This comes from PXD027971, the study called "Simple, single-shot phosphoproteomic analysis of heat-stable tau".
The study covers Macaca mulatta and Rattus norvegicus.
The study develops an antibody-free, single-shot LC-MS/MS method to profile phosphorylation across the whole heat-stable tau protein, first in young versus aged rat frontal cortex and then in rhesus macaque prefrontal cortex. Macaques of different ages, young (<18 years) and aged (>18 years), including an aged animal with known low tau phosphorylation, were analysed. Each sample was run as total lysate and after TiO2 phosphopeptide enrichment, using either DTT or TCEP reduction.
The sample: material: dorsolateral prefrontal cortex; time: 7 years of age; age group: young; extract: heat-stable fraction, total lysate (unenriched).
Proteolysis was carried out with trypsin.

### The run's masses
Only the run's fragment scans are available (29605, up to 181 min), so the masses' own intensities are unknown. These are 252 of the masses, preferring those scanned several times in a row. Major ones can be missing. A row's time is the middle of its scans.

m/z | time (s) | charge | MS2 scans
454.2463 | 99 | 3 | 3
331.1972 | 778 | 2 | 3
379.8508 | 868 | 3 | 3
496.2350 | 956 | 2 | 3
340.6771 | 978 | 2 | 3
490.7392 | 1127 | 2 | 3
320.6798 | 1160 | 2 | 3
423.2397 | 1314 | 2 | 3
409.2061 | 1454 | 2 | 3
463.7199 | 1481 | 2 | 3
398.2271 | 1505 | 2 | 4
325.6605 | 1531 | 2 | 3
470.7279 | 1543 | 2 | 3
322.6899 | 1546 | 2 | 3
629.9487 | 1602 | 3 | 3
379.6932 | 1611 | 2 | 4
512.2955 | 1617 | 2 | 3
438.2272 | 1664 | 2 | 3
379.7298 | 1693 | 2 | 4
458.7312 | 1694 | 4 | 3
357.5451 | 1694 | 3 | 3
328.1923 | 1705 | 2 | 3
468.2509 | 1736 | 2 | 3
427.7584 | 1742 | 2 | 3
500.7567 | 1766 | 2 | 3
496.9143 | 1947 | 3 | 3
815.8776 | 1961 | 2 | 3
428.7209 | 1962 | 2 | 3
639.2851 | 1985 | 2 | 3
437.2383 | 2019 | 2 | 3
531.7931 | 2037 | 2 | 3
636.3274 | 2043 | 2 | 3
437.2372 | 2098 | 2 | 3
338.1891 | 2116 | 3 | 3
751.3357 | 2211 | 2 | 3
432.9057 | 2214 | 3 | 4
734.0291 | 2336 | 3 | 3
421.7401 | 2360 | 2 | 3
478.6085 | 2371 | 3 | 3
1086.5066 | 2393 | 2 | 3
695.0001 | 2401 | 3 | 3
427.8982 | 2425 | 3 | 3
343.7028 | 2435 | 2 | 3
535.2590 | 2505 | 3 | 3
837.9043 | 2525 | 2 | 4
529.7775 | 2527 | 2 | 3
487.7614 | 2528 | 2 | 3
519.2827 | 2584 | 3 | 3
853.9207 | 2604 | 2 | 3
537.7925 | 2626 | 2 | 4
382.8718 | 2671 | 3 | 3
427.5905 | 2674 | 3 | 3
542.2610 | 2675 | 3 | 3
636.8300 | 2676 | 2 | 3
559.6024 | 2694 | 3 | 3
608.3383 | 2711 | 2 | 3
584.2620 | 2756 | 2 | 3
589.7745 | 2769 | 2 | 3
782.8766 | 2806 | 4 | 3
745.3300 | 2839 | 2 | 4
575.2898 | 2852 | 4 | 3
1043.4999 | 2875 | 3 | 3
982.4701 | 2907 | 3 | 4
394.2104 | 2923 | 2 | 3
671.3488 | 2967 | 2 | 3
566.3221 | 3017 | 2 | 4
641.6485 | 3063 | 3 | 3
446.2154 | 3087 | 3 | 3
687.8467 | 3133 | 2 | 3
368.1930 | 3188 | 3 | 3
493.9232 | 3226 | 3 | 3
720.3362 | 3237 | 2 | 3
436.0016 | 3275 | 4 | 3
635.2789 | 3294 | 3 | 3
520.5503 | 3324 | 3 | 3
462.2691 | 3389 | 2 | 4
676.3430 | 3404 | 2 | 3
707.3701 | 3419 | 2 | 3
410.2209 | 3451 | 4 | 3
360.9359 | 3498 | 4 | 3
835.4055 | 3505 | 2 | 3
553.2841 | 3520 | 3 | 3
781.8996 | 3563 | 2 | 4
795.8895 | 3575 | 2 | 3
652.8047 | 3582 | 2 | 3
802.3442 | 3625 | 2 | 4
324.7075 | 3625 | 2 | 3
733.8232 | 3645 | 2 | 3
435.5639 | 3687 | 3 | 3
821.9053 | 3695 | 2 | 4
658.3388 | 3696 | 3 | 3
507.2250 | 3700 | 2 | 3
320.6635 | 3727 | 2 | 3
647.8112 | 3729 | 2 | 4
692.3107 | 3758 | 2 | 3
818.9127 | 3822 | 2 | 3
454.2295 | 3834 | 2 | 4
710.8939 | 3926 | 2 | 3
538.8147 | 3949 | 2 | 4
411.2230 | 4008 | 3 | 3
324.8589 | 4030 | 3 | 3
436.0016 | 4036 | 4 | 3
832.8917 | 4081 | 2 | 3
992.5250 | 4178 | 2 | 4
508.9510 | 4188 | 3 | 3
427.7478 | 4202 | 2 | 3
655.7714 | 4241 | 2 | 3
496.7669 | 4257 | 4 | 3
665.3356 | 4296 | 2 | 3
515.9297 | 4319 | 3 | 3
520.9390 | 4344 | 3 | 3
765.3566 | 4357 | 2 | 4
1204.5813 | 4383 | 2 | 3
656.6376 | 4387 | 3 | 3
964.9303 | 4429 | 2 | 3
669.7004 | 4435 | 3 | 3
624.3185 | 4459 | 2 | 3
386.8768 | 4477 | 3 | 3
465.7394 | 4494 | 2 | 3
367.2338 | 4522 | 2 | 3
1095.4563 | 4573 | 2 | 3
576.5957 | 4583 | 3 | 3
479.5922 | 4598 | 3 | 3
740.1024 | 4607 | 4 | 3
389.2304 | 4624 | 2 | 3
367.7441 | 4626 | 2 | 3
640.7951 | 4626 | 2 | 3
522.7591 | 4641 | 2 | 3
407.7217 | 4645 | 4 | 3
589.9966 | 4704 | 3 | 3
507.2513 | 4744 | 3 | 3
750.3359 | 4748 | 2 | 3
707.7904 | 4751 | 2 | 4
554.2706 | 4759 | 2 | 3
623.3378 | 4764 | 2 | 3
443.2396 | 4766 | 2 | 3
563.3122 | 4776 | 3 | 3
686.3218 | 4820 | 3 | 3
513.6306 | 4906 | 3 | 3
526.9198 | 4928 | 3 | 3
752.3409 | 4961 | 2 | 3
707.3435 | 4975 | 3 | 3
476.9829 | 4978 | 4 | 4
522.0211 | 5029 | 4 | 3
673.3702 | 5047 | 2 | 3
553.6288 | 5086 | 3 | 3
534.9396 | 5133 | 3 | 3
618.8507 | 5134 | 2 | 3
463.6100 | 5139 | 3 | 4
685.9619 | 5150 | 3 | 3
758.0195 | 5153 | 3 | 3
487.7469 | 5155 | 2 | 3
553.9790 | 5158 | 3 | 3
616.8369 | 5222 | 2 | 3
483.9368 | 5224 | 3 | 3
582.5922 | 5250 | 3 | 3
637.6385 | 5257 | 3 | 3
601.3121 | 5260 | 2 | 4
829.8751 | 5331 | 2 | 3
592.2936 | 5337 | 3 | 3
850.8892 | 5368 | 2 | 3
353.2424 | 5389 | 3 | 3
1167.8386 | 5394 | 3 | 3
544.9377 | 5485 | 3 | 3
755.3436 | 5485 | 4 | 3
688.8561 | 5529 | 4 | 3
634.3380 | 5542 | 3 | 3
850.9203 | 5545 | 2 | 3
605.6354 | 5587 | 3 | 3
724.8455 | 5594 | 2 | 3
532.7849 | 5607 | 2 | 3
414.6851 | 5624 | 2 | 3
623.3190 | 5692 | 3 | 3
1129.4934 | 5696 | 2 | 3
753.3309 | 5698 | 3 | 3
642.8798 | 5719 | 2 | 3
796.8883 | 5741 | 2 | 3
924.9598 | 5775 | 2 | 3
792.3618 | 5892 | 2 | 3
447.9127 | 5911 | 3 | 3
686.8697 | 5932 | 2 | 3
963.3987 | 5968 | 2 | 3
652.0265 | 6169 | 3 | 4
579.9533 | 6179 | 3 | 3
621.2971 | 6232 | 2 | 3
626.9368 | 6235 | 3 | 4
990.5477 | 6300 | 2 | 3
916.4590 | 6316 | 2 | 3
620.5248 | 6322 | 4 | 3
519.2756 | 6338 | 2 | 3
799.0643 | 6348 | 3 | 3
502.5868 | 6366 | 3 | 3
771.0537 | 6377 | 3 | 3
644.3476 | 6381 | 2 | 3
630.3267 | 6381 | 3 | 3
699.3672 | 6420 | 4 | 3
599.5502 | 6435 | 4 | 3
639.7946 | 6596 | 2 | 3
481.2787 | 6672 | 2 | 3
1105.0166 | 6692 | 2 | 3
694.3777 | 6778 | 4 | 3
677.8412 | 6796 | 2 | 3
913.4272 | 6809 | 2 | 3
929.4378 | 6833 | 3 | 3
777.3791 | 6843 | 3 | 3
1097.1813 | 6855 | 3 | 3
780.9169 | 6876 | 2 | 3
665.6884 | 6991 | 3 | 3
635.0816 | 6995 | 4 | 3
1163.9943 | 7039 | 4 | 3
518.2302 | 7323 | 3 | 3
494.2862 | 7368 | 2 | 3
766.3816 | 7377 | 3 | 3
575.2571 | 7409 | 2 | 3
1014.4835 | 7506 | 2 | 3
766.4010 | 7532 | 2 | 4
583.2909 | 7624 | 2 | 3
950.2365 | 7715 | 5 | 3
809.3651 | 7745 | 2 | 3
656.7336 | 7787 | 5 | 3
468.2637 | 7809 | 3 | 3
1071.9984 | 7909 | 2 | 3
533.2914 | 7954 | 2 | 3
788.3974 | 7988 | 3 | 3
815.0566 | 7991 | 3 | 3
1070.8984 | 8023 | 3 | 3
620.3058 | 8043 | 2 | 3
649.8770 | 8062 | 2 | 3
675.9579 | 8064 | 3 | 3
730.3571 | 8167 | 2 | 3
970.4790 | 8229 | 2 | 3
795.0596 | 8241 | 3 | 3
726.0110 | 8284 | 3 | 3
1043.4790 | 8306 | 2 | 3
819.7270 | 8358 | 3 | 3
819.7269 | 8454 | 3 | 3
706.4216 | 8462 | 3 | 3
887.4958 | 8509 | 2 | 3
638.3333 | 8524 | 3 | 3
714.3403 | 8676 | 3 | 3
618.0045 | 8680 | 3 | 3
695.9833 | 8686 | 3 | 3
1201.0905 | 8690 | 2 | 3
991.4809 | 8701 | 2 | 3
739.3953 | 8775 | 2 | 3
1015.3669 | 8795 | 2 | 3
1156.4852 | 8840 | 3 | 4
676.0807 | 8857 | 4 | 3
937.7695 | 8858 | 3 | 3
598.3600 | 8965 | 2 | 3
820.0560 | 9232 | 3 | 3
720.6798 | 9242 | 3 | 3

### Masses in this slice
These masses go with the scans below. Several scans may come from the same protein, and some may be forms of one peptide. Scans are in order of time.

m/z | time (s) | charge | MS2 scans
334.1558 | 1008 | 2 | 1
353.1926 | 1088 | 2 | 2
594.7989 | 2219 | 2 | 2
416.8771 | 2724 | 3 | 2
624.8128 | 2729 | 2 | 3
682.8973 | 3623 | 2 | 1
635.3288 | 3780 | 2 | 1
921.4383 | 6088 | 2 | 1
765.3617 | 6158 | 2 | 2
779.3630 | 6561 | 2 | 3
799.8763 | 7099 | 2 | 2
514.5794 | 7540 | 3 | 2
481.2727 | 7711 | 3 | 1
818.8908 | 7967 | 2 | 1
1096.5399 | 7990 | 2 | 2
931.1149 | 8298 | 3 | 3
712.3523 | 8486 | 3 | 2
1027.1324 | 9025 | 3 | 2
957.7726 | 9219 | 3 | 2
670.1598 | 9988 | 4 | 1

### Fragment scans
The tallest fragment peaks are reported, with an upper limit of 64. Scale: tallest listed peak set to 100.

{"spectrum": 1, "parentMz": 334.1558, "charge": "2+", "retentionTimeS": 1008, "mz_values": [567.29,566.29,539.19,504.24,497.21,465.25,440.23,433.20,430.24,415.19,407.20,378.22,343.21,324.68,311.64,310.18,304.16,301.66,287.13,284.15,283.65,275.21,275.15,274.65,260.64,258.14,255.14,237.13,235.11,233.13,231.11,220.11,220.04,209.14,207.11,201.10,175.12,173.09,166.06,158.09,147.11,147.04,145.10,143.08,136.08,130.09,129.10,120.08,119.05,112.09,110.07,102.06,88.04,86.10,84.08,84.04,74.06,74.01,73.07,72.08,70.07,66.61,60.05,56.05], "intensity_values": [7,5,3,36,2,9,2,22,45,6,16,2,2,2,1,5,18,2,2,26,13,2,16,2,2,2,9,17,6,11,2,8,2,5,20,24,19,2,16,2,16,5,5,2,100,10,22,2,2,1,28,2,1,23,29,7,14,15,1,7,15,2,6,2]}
Ions assigned: no assignments
Possible sequences: not identified

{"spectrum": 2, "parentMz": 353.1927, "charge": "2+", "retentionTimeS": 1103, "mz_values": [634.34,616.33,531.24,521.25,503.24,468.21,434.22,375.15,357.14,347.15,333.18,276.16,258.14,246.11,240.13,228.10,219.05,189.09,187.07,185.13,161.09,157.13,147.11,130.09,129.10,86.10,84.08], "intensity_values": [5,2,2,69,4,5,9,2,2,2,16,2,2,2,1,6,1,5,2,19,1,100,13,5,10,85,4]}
Ions assigned: 147.11 y(1); 276.16 y(2); 333.18 y(3); 434.22 y(4); 521.25 y(5); 634.34 y(6); 185.13 b(2); 129.10 y(1)-H2O; 130.09 y(1)-NH3; 258.14 y(2)-H2O; 503.24 y(5)-H2O; 157.13 a(2); 161.09 internal-ST-CO; 187.07 internal-GE; 189.09 internal-ST; 228.10 internal-STG-H2O; 246.11 internal-STG; 375.15 internal-STGE; 84.08 immonium K-NH3; 86.10 immonium L/I
Possible sequences:
  ALSTGEK (0.98)
Protein: Peptidyl-prolyl cis-trans isomerase A (PPIA, P62940)

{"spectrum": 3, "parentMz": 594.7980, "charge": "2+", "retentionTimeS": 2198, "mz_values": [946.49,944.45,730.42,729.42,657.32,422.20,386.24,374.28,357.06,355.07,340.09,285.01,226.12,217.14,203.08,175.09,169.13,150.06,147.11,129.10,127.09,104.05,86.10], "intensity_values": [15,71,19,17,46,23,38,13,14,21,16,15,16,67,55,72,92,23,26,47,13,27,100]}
Ions assigned: no assignments
Possible sequences: unknown

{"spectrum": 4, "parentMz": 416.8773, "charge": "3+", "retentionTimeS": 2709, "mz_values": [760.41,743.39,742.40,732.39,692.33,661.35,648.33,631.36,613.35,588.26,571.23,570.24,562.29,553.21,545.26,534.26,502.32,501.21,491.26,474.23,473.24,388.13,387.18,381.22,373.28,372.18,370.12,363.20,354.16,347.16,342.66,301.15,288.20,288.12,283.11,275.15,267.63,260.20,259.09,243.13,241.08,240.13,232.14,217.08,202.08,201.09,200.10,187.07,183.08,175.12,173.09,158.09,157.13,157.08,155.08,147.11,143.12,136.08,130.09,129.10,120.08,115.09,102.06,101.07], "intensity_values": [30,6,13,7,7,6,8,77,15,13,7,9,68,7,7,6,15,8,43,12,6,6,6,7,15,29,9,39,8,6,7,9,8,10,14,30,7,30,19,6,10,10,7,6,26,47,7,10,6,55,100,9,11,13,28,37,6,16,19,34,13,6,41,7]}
Ions assigned: 175.12 y(1); 363.20 y(3); 491.26 y(4); 562.29 y(5); 661.35 y(6); 732.39 y(7); 202.08 b(2); 301.15 b(3); 588.26 b(6); 158.09 y(1)-NH3; 473.24 y(4)-H2O; 474.23 y(4)-NH3; 545.26 y(5)-NH3; 570.24 b(6)-H2O; 571.23 b(6)-NH3; 288.12 internal-SEA; 387.18 internal-VSEA; 101.07 immonium Q; 102.06 immonium E
Possible sequences:
  SNVSEAVAQSTR (0.99)
Protein: Triosephosphate isomerase (TPI1, P15426)

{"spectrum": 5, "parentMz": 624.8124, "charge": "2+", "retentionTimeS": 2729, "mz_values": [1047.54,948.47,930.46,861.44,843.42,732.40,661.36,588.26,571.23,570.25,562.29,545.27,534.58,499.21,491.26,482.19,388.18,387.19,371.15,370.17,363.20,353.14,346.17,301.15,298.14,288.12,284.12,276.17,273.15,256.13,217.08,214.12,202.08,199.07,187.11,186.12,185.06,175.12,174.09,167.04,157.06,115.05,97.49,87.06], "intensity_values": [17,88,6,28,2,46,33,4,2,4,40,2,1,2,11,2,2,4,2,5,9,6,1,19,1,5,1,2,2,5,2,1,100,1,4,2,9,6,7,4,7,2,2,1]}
Same neutral mass as scan 4, at another charge and at about the same time. Recurring here: that scan's b(3), b(6), y(1), y(3), y(4), y(5), y(6) and y(7).
Ions assigned: 175.12 y(1); 276.17 y(2); 363.20 y(3); 491.26 y(4); 562.29 y(5); 661.36 y(6); 732.40 y(7); 861.44 y(8); 948.47 y(9); 1047.54 y(10); 202.08 b(2); 301.15 b(3); 388.18 b(4); 588.26 b(6); 346.17 y(3)-NH3; 545.27 y(5)-NH3; 930.46 y(9)-H2O; 185.06 b(2)-NH3; 284.12 b(3)-NH3; 370.17 b(4)-H2O; 371.15 b(4)-NH3; 499.21 b(5)-H2O; 570.25 b(6)-H2O; 571.23 b(6)-NH3; 174.09 a(2); 273.15 a(3); 186.12 internal-NV-CO; 187.11 internal-VS; 199.07 internal-SE-H2O; 214.12 internal-NV; 217.08 internal-SE; 288.12 internal-SEA; 387.19 internal-VSEA; 87.06 immonium N
Possible sequences:
  SNVSEAVAQSTR (0.99)
Protein: Triosephosphate isomerase (TPI1, P15426)

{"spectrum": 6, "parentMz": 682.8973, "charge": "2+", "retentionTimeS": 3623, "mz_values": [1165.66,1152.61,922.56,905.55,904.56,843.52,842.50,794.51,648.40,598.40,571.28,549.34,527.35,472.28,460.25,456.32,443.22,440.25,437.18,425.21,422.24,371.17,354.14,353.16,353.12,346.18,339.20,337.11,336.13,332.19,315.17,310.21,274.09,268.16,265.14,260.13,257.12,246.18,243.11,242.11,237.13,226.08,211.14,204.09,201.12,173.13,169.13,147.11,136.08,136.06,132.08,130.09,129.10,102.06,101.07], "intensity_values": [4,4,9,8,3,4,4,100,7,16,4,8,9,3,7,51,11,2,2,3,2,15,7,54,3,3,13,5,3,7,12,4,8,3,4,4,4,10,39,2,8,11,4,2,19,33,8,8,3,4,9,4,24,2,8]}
Ions assigned: 147.11 y(1); 246.18 y(2); 456.32 y(4); 527.35 y(5); 598.40 y(6); 794.51 y(8); 922.56 y(9); 201.12 b(2); 315.17 b(3); 443.22 b(4); 571.28 b(5); 129.10 y(1)-H2O; 130.09 y(1)-NH3; 905.55 y(9)-NH3; 425.21 b(4)-H2O; 173.13 a(2); 211.14 internal-PI; 243.11 internal-NQ; 257.12 internal-QQ; 268.16 internal-PVA; 310.21 internal-PIV; 339.20 internal-PVAA; 371.17 internal-NQQ; 549.34 internal-PVAAPI; 101.07 immonium Q
Possible sequences:
  TVNQQPVAAPIVK (0.99)
Protein: BAT2 N-terminal domain-containing protein (EGK_01965, G7MFB9)

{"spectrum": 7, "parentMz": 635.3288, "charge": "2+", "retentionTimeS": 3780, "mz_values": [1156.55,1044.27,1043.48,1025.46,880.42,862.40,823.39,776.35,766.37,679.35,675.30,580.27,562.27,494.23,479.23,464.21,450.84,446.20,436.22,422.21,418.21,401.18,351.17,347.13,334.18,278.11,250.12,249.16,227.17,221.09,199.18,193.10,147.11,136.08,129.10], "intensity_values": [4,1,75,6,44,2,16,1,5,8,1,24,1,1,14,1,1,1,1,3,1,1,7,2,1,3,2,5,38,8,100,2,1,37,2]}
Ions assigned: 147.11 y(1); 250.12 y(2); 351.17 y(3); 422.21 y(4); 479.23 y(5); 580.27 y(6); 679.35 y(7); 766.37 y(8); 823.39 y(9); 880.42 y(10); 1043.48 y(11); 227.17 b(2); 129.10 y(1)-H2O; 562.27 y(6)-H2O; 862.40 y(10)-H2O; 1025.46 y(11)-H2O; 199.18 a(2); 193.10 internal-YG-CO; 221.09 internal-YG; 278.11 internal-YGG; 334.18 internal-IYG; 136.08 immonium Y
Possible sequences:
  IIYGGSVTGATCK (0.99)
Protein: Triosephosphate isomerase (TPI1, P15426)

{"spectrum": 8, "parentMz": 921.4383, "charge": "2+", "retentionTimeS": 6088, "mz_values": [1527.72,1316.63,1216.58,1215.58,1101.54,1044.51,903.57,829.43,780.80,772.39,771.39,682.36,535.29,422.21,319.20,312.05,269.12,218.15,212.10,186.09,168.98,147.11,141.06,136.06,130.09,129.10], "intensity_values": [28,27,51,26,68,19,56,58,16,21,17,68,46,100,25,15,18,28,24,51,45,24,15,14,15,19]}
Ions assigned: no assignments
Possible sequences: unknown

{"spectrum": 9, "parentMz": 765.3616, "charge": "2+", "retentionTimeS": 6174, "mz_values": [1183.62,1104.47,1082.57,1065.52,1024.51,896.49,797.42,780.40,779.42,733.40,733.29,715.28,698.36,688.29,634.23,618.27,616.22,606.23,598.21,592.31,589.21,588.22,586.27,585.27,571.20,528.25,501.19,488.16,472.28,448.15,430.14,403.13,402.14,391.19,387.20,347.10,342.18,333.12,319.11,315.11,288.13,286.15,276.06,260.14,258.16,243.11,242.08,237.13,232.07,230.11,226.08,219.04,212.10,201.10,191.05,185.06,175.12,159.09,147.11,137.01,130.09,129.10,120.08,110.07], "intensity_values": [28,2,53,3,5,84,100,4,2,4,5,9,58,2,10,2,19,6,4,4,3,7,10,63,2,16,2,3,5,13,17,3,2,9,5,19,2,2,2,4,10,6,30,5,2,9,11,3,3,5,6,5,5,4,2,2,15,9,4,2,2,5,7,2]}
Ions assigned: 175.12 y(1); 391.19 y(3); 528.25 y(4); 585.27 y(5); 698.36 y(6); 797.42 y(7); 896.49 y(8); 1082.57 y(9); 1183.62 y(10); 592.31 y(10)++; 219.04 b(2); 276.06 b(3); 347.10 b(4); 448.15 b(5); 634.23 b(6); 733.29 b(7); 286.15 y(2)-H2O; 779.42 y(7)-H2O; 780.40 y(7)-NH3; 430.14 b(5)-H2O; 616.22 b(6)-H2O; 715.28 b(7)-H2O; 191.05 a(2); 319.11 a(4); 606.23 a(6); 212.10 internal-GAT-H2O; 230.11 internal-GAT; 232.07 internal-CGA; 260.14 internal-TW-CO; 288.13 internal-TW; 333.12 internal-CGAT; 387.20 internal-TWV; 110.07 immonium H; 159.09 immonium W
Possible sequences:
  DCGATWVVLGHSER (0.99)
Protein: Triosephosphate isomerase (TPI1, P15426)

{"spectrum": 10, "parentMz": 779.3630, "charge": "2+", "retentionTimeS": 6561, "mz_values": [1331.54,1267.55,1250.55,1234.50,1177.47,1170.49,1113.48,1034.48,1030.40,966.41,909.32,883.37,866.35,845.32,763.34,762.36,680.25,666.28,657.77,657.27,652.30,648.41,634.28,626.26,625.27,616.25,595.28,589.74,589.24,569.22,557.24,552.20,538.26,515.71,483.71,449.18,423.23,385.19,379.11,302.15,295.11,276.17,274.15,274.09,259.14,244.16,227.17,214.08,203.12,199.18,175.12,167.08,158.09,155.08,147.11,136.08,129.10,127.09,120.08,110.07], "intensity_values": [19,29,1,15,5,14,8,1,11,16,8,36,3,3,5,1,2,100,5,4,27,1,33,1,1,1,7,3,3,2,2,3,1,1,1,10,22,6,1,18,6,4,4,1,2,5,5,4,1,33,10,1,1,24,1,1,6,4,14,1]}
Ions assigned: 175.12 y(1); 276.17 y(2); 423.23 y(3); 538.26 y(4); 595.28 y(5); 652.30 y(6); 883.37 y(8); 1030.40 y(9); 515.71 y(9)++; 1177.47 y(10); 589.24 y(10)++; 1234.50 y(11); 1331.54 y(12); 666.28 y(12)++; 227.17 b(2); 158.09 y(1)-NH3; 259.14 y(2)-NH3; 966.41 y(9)-CH4SO; 483.71 y(9)-CH4SO++; 1113.48 y(10)-CH4SO; 557.24 y(10)-CH4SO++; 1170.49 y(11)-CH4SO; 1267.55 y(12)-CH4SO; 634.28 y(12)-CH4SO++; 657.27 y(12)-H2O++; 657.77 y(12)-NH3++; 199.18 a(2); 127.09 internal-PG-CO; 155.08 internal-PG; 295.11 internal-FM[+15.9949]; 302.15 internal-PGF; 379.11 internal-M[+15.9949]CQ; 449.18 internal-PGFM[+15.9949]; 552.20 internal-PGFM[+15.9949]C; 680.25 internal-PGFM[+15.9949]CQ; 120.08 immonium F; 589.74 y(10)++ M+1
Possible sequences:
  IIPGFM[+15.9949]CQGGDFTR (0.99)
Protein: Peptidyl-prolyl cis-trans isomerase A (PPIA, P62940)

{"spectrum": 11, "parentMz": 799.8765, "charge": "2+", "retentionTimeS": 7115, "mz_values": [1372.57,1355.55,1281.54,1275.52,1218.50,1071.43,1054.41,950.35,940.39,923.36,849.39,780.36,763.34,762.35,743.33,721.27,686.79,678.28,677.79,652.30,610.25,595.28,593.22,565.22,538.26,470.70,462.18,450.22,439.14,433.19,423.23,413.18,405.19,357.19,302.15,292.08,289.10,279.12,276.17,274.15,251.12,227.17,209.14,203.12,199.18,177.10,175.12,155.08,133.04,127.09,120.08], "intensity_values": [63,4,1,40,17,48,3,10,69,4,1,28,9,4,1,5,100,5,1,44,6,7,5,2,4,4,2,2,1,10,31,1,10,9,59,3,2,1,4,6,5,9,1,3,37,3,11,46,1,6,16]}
Against scan 10, this peptide measures about 41.03 Da heavier. Recurring here: that scan's b(2), y(1), y(2), y(3), y(4), y(5) and y(6). Shifted by that mass, divided by the ion's charge: scan 10's y(9) to 1071.43, y(10) to 1218.50, y(11) to 1275.52, y(12) to 1372.57, y(12)++ to 686.79.
Ions assigned: 175.12 y(1); 276.17 y(2); 423.23 y(3); 538.26 y(4); 595.28 y(5); 652.30 y(6); 780.36 y(7); 940.39 y(8); 470.70 y(8)++; 1071.43 y(9); 1218.50 y(10); 1275.52 y(11); 1372.57 y(12); 686.79 y(12)++; 743.33 y(13)++; 227.17 b(2); 762.35 y(7)-H2O; 763.34 y(7)-NH3; 923.36 y(8)-NH3; 462.18 y(8)-NH3++; 1054.41 y(9)-NH3; 1355.55 y(12)-NH3; 677.79 y(12)-H2O++; 678.28 y(12)-NH3++; 199.18 a(2); 127.09 internal-PG-CO; 155.08 internal-PG; 251.12 internal-FM-CO; 279.12 internal-FM; 289.10 internal-C[+57.0215]Q; 292.08 internal-MC[+57.0215]; 302.15 internal-PGF; 433.19 internal-PGFM; 439.14 internal-FMC[+57.0215]; 593.22 internal-PGFMC[+57.0215]; 721.27 internal-PGFMC[+57.0215]Q; 120.08 immonium F; 133.04 immonium C(cam)
Possible sequences:
  IIPGFMC[+57.0215]QGGDFTR (0.99)
Protein: Peptidyl-prolyl cis-trans isomerase A (PPIA, P62940)

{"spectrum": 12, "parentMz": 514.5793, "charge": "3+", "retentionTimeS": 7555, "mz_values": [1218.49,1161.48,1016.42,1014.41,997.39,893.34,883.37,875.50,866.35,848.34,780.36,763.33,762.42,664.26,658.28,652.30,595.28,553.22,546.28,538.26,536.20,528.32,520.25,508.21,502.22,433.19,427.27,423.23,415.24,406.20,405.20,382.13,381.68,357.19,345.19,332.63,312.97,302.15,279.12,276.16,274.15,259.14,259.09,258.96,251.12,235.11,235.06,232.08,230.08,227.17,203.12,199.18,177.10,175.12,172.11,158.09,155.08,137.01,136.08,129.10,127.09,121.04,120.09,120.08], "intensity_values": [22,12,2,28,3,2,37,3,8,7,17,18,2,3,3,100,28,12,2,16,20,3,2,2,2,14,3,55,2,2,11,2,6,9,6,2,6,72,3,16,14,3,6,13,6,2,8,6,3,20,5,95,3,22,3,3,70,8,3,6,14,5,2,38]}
Against scan 11, the neutral mass is about 57.02 Da lighter. The peaks in common include that scan's b(2), y(1), y(2), y(3), y(4), y(5), y(6) and y(7). Moved by the same mass, divided by the ion's charge: that scan's y(8) to 883.37, y(9) to 1014.41, y(10) to 1161.48, y(11) to 1218.49, y(12)++ to 658.28.
Ions assigned: 175.12 y(1); 276.16 y(2); 423.23 y(3); 538.26 y(4); 595.28 y(5); 652.30 y(6); 780.36 y(7); 883.37 y(8); 1014.41 y(9); 1161.48 y(10); 1218.49 y(11); 658.28 y(12)++; 227.17 b(2); 528.32 b(5); 158.09 y(1)-NH3; 259.14 y(2)-NH3; 406.20 y(3)-NH3; 203.12 y(3)-H2O++; 520.25 y(4)-H2O; 763.33 y(7)-NH3; 381.68 y(7)-H2O++; 866.35 y(8)-NH3; 433.19 y(8)-H2O++; 997.39 y(9)-NH3; 199.18 a(2); 127.09 internal-PG-CO; 155.08 internal-PG; 230.08 internal-GGD; 232.08 internal-CQ; 235.06 internal-MC; 251.12 internal-FM-CO; 279.12 internal-FM; 302.15 internal-PGF; 382.13 internal-FMC; 415.24 internal-IPGF; 536.20 internal-PGFMC; 664.26 internal-PGFMCQ; 120.08 immonium F
Possible sequences:
  IIPGFMCQGGDFTR (0.99)
Protein: Peptidyl-prolyl cis-trans isomerase A (PPIA, P62940)

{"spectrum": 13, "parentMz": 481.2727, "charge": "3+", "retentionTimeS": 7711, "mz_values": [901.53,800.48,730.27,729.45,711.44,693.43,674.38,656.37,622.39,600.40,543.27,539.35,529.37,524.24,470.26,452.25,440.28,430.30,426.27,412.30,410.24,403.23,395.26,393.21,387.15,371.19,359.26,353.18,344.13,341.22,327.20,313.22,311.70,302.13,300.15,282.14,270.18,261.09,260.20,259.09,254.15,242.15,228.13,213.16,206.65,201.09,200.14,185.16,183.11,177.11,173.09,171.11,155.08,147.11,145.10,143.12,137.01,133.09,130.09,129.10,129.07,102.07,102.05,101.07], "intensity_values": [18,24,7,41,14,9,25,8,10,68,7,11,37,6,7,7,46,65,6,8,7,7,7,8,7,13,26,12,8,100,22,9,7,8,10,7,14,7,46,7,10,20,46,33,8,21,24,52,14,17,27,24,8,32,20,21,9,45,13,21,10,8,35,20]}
Ions assigned: 147.11 y(1); 145.10 y(3)++; 403.23 y(4); 674.38 y(7); 129.10 y(1)-H2O; 130.09 y(1)-NH3; 200.14 y(2)-H2O; 656.37 y(7)-H2O; 524.24 b(5)-H2O; 101.07 a(1); 102.05 immonium E
Possible sequences:
  QNLGELIGTLNAAK (0.90)
Protein: Triosephosphate isomerase (TPI1, P15426)
Probably co-isolated: IVQVVTAEAVAVLK [z=3] - 213.16 b(2); 260.20 y(2); 341.22 b(3); 359.26 y(3); 430.30 y(4); 440.28 b(4); 529.37 y(5); 539.35 b(5); 600.40 y(6); 711.44 b(7); 729.45 y(7); 800.48 y(8); 901.53 y(9)

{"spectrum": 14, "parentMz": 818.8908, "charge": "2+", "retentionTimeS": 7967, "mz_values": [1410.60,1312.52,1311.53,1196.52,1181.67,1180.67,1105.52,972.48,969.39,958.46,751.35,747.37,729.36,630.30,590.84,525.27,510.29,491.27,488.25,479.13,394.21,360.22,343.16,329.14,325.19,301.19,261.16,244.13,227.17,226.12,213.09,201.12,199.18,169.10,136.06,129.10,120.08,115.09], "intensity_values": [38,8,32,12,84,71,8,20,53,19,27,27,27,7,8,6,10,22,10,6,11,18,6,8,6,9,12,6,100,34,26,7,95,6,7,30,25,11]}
Ions assigned: 261.16 y(2); 360.22 y(3); 491.27 y(4); 751.35 y(6); 969.39 y(8); 1196.52 y(10); 1311.53 y(11); 1410.60 y(12); 227.17 b(2); 129.10 y(1)-H2O; 244.13 y(2)-NH3; 199.18 a(2); 329.14 internal-VDN; 343.16 internal-DNL; 479.13 internal-CDME
Possible sequences:
  ILVDNLCDMEMVNK (0.99)
Protein: Protein phosphatase 1 regulatory subunit (PPP1R12A, I0FRY0)

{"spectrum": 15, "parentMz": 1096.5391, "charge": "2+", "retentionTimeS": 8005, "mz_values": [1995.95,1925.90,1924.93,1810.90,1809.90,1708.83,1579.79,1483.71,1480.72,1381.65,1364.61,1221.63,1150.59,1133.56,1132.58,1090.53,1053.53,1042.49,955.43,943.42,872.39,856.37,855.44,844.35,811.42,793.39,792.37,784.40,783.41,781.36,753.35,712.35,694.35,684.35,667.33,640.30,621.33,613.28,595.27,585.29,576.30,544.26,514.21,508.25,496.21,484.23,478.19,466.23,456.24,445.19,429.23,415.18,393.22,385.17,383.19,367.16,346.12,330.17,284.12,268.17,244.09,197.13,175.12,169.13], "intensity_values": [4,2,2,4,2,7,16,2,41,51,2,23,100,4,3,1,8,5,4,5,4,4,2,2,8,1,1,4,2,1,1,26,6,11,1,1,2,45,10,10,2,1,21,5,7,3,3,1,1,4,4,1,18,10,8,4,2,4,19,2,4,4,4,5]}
Ions assigned: 175.12 y(1); 393.22 y(3); 508.25 y(4); 621.33 y(5); 784.40 y(6); 855.44 y(7); 1053.53 y(9); 1150.59 y(10); 1221.63 y(11); 1381.65 y(12); 1480.72 y(13); 1579.79 y(14); 1708.83 y(15); 1995.95 y(18); 197.13 b(2); 268.17 b(3); 383.19 b(4); 484.23 b(5); 613.28 b(6); 712.35 b(7); 811.42 b(8); 1042.49 b(10); 1132.58 y(10)-H2O; 1133.56 y(10)-NH3; 1364.61 y(12)-NH3; 466.23 b(5)-H2O; 595.27 b(6)-H2O; 694.35 b(7)-H2O; 169.13 a(2); 456.24 a(5); 585.29 a(6); 684.35 a(7); 284.12 internal-PAD; 330.17 internal-TEV; 346.12 internal-DTE; 385.17 internal-PADT; 429.23 internal-TEVV; 445.19 internal-DTEV; 514.21 internal-PADTE
Possible sequences:
  VPADTEVVC[+57.0215]APPTAYIDFAR (0.99)
Protein: Triosephosphate isomerase (TPI1, P15426)

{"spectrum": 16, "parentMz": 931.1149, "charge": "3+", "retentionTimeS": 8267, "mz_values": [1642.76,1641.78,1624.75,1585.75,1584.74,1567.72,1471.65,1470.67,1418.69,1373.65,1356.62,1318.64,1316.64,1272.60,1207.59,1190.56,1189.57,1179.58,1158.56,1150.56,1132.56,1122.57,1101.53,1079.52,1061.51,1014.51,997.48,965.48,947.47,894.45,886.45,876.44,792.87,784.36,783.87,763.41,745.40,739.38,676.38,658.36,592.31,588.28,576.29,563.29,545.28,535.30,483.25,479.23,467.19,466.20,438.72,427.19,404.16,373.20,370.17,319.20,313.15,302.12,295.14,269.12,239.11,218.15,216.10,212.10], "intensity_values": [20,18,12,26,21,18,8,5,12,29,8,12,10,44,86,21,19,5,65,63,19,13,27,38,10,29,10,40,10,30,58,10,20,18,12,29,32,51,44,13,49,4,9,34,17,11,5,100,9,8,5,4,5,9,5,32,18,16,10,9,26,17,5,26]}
Ions assigned: 218.15 y(2); 319.20 y(3); 479.23 y(4); 592.31 y(5); 739.38 y(6); 886.45 y(7); 1014.51 y(8); 1101.53 y(9); 1158.56 y(10); 1272.60 y(11); 1373.65 y(12); 1584.74 y(14); 792.87 y(14)++; 239.11 b(2); 563.29 b(6); 676.38 b(7); 763.41 b(8); 894.45 b(9); 965.48 b(10); 483.25 b(10)++; 1079.52 b(11); 1150.56 b(12); 1207.59 b(13); 1418.69 b(15); 997.48 y(8)-NH3; 1356.62 y(12)-NH3; 1470.67 y(13)-NH3; 1567.72 y(14)-NH3; 783.87 y(14)-H2O++; 784.36 y(14)-NH3++; 1624.75 y(15)-NH3; 545.28 b(6)-H2O; 658.36 b(7)-H2O; 745.40 b(8)-H2O; 373.20 b(8)-H2O++; 876.44 b(9)-H2O; 438.72 b(9)-H2O++; 947.47 b(10)-H2O; 1061.51 b(11)-H2O; 1132.56 b(12)-H2O; 1189.57 b(13)-H2O; 1190.56 b(13)-NH3; 535.30 a(6); 1122.57 a(12); 212.10 internal-PN; 216.10 internal-NT; 269.12 internal-GPN; 295.14 internal-PNT-H2O; 313.15 internal-PNT; 370.17 internal-GPNT; 404.16 internal-SMAN; 427.19 internal-PNTN; 1585.75 y(14) M+1
Possible sequences:
  HTGPGILSMANAGPNTNGSQFFIC[+57.0215]TAK (0.99)
Protein: Peptidyl-prolyl cis-trans isomerase A (PPIA, P62940)

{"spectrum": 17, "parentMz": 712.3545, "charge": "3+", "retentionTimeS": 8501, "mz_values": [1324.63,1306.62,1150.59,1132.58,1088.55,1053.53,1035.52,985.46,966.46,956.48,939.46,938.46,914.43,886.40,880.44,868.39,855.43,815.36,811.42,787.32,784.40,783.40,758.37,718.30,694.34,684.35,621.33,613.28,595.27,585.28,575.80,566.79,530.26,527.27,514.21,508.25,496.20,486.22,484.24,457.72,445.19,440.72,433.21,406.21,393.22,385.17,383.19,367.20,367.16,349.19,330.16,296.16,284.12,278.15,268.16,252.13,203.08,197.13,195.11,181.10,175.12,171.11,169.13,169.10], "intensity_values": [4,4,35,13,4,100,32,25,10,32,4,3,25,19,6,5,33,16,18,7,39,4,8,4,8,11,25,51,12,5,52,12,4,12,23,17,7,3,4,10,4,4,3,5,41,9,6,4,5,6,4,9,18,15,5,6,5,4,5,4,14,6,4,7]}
Against scan 15, this peptide measures about 57.02 Da lighter. Shared peaks include that scan's y(1), y(3), y(4), y(5), y(6), y(7), y(9) and y(10). Moved by the same mass: that scan's b(10) to 985.46, y(12) to 1324.63.
Ions assigned: 175.12 y(1); 393.22 y(3); 508.25 y(4); 621.33 y(5); 784.40 y(6); 855.43 y(7); 956.48 y(8); 1053.53 y(9); 527.27 y(9)++; 1150.59 y(10); 575.80 y(10)++; 1324.63 y(12); 197.13 b(2); 268.16 b(3); 383.19 b(4); 484.24 b(5); 613.28 b(6); 811.42 b(8); 914.43 b(9); 985.46 b(10); 938.46 y(8)-H2O; 939.46 y(8)-NH3; 1035.52 y(9)-H2O; 1132.58 y(10)-H2O; 566.79 y(10)-H2O++; 1306.62 y(12)-H2O; 595.27 b(6)-H2O; 694.34 b(7)-H2O; 169.13 a(2); 585.28 a(6); 169.10 internal-PA; 195.11 internal-PP; 203.08 internal-VC; 278.15 internal-PPT-H2O; 284.12 internal-PAD; 296.16 internal-PPT; 330.16 internal-TEV; 367.20 internal-APPT; 385.17 internal-PADT; 433.21 internal-PTAY; 445.19 internal-DTEV; 514.21 internal-PADTE; 530.26 internal-PPTAY
Possible sequences:
  VPADTEVVCAPPTAYIDFAR (0.99)
Protein: Triosephosphate isomerase (TPI1, P15426)

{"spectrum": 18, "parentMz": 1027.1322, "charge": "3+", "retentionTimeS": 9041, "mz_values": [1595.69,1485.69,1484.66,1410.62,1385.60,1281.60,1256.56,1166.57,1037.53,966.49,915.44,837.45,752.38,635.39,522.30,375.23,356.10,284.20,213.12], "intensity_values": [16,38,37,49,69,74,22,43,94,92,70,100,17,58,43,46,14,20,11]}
Ions assigned: no assignments
Possible sequences: no confident match

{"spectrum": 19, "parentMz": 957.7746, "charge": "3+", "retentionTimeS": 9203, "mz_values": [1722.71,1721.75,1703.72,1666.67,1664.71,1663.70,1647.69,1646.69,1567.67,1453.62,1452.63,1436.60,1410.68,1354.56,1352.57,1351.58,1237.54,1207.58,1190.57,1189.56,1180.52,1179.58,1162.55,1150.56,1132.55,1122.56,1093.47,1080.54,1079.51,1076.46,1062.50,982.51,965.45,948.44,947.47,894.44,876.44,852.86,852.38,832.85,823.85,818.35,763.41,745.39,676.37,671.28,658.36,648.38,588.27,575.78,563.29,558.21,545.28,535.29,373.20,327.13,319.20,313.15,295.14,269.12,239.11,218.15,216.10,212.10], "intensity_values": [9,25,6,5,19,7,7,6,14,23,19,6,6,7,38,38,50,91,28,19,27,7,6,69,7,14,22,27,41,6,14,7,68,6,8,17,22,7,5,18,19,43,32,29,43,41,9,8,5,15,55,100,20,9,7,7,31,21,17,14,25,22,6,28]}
Compared with scan 16, the neutral mass is about 79.98 Da heavier. Recurring here: that scan's b(7), b(8), b(9), b(11), b(12), b(13), y(2) and y(3). Shifted by that mass, divided by the ion's charge: scan 16's y(11) to 1352.57, y(12) to 1453.62, y(14) to 1664.71, y(14)++ to 832.85.
Ions assigned: 218.15 y(2); 319.20 y(3); 1352.57 y(11); 1453.62 y(12); 1567.67 y(13); 1664.71 y(14); 832.85 y(14)++; 1721.75 y(15); 239.11 b(2); 563.29 b(6); 676.37 b(7); 763.41 b(8); 894.44 b(9); 1079.51 b(11); 1150.56 b(12); 575.78 b(12)++; 1207.58 b(13); 1436.60 y(12)-NH3; 1646.69 y(14)-H2O; 1647.69 y(14)-NH3; 823.85 y(14)-H2O++; 1703.72 y(15)-H2O; 852.86 y(15)-NH3++; 1162.55 y(22)-H3PO4++; 545.28 b(6)-H2O; 658.36 b(7)-H2O; 745.39 b(8)-H2O; 373.20 b(8)-H2O++; 876.44 b(9)-H2O; 947.47 b(10)-H2O; 1062.50 b(11)-NH3; 1132.55 b(12)-H2O; 1189.56 b(13)-H2O; 1190.57 b(13)-NH3; 1354.56 b(26)-NH3++; 535.29 a(6); 648.38 a(7); 1122.56 a(12); 1179.58 a(13); 212.10 internal-PN; 216.10 internal-NT; 269.12 internal-GPN; 295.14 internal-PNT-H2O; 313.15 internal-PNT
Possible sequences:
  HTGPGILSMANAGPNTNGS[+79.9663]QFFIC[+57.0215]TAK (0.95)
Protein: Peptidyl-prolyl cis-trans isomerase A (PPIA, P62940)

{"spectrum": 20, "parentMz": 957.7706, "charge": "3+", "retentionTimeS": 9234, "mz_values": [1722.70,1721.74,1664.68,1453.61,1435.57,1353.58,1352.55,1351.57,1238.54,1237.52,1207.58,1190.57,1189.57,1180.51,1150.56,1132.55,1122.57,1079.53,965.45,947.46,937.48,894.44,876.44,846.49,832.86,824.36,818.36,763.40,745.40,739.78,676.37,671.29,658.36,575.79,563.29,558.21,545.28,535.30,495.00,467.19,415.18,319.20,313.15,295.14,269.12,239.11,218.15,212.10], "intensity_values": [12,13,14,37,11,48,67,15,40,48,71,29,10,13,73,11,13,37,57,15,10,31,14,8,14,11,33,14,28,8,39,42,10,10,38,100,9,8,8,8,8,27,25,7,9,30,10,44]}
The same precursor as scan 19. Shared peaks include scan 19's b(13), y(2), y(3), y(11), y(12), y(14), y(14)++ and y(15).
Ions assigned: 218.15 y(2); 319.20 y(3); 1352.55 y(11); 1453.61 y(12); 1664.68 y(14); 832.86 y(14)++; 1721.74 y(15); 239.11 b(2); 563.29 b(6); 676.37 b(7); 763.40 b(8); 894.44 b(9); 1079.53 b(11); 1150.56 b(12); 575.79 b(12)++; 1207.58 b(13); 545.28 b(6)-H2O; 658.36 b(7)-H2O; 745.40 b(8)-H2O; 876.44 b(9)-H2O; 947.46 b(10)-H2O; 1132.55 b(12)-H2O; 1189.57 b(13)-H2O; 1190.57 b(13)-NH3; 535.30 a(6); 1122.57 a(12); 212.10 internal-PN; 269.12 internal-GPN; 295.14 internal-FF; 313.15 internal-PNT
Possible sequences:
  HTGPGILSMANAGPNTNGS[+79.9663]QFFIC[+57.0215]TAK (0.90)
  HTGPGILSMANAGPNT[+79.9663]NGSQFFIC[+57.0215]TAK (0.05)
Protein: Peptidyl-prolyl cis-trans isomerase A (PPIA, P62940)

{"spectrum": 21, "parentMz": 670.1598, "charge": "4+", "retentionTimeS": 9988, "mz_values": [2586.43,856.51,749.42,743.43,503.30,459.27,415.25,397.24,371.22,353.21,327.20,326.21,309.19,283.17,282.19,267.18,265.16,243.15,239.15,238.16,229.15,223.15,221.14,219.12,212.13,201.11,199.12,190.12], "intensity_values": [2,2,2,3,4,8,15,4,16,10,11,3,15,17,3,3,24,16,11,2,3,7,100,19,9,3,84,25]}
Ions assigned: no assignments
Possible sequences: unknown

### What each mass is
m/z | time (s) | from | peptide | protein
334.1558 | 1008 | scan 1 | unassigned | -
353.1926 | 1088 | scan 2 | ALSTGEK | PPIA
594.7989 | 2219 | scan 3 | unassigned | -
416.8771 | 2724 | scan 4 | SNVSEAVAQSTR | TPI1
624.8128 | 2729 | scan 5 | SNVSEAVAQSTR | TPI1
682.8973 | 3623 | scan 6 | TVNQQPVAAPIVK | BAT2 N-terminal domain-containing protein (G7MFB9)
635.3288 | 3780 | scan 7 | IIYGGSVTGATCK | TPI1
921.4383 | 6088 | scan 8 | unassigned | -
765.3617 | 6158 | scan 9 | DCGATWVVLGHSER | TPI1
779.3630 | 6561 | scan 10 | IIPGFM[+15.9949]CQGGDFTR | PPIA
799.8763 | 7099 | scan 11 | IIPGFMC[+57.0215]QGGDFTR | PPIA
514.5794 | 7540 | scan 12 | IIPGFMCQGGDFTR | PPIA
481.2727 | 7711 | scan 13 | QNLGELIGTLNAAK | TPI1
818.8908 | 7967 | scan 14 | ILVDNLCDMEMVNK | PPP1R12A
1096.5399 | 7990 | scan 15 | VPADTEVVC[+57.0215]APPTAYIDFAR | TPI1
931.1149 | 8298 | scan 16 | HTGPGILSMANAGPNTNGSQFFIC[+57.0215]TAK | PPIA
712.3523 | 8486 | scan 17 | VPADTEVVCAPPTAYIDFAR | TPI1
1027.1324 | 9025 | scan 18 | unassigned | -
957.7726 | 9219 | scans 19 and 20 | HTGPGILSMANAGPNTNGS[+79.9663]QFFIC[+57.0215]TAK | PPIA
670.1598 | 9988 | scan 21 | unassigned | -

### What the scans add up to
- Scans 2, 10, 11, 12, 16, 19 and 20: 3 peptides of Peptidyl-prolyl cis-trans isomerase A (PPIA, P62940). These scans cover residues 38-44, 56-69 and 92-118 of its 165 residues.
- Scans 4, 5, 7, 9, 13, 15 and 17: 5 peptides of Triosephosphate isomerase (TPI1, P15426). These scans cover residues 20-53, 86-99 and 195-219 of its 249 residues.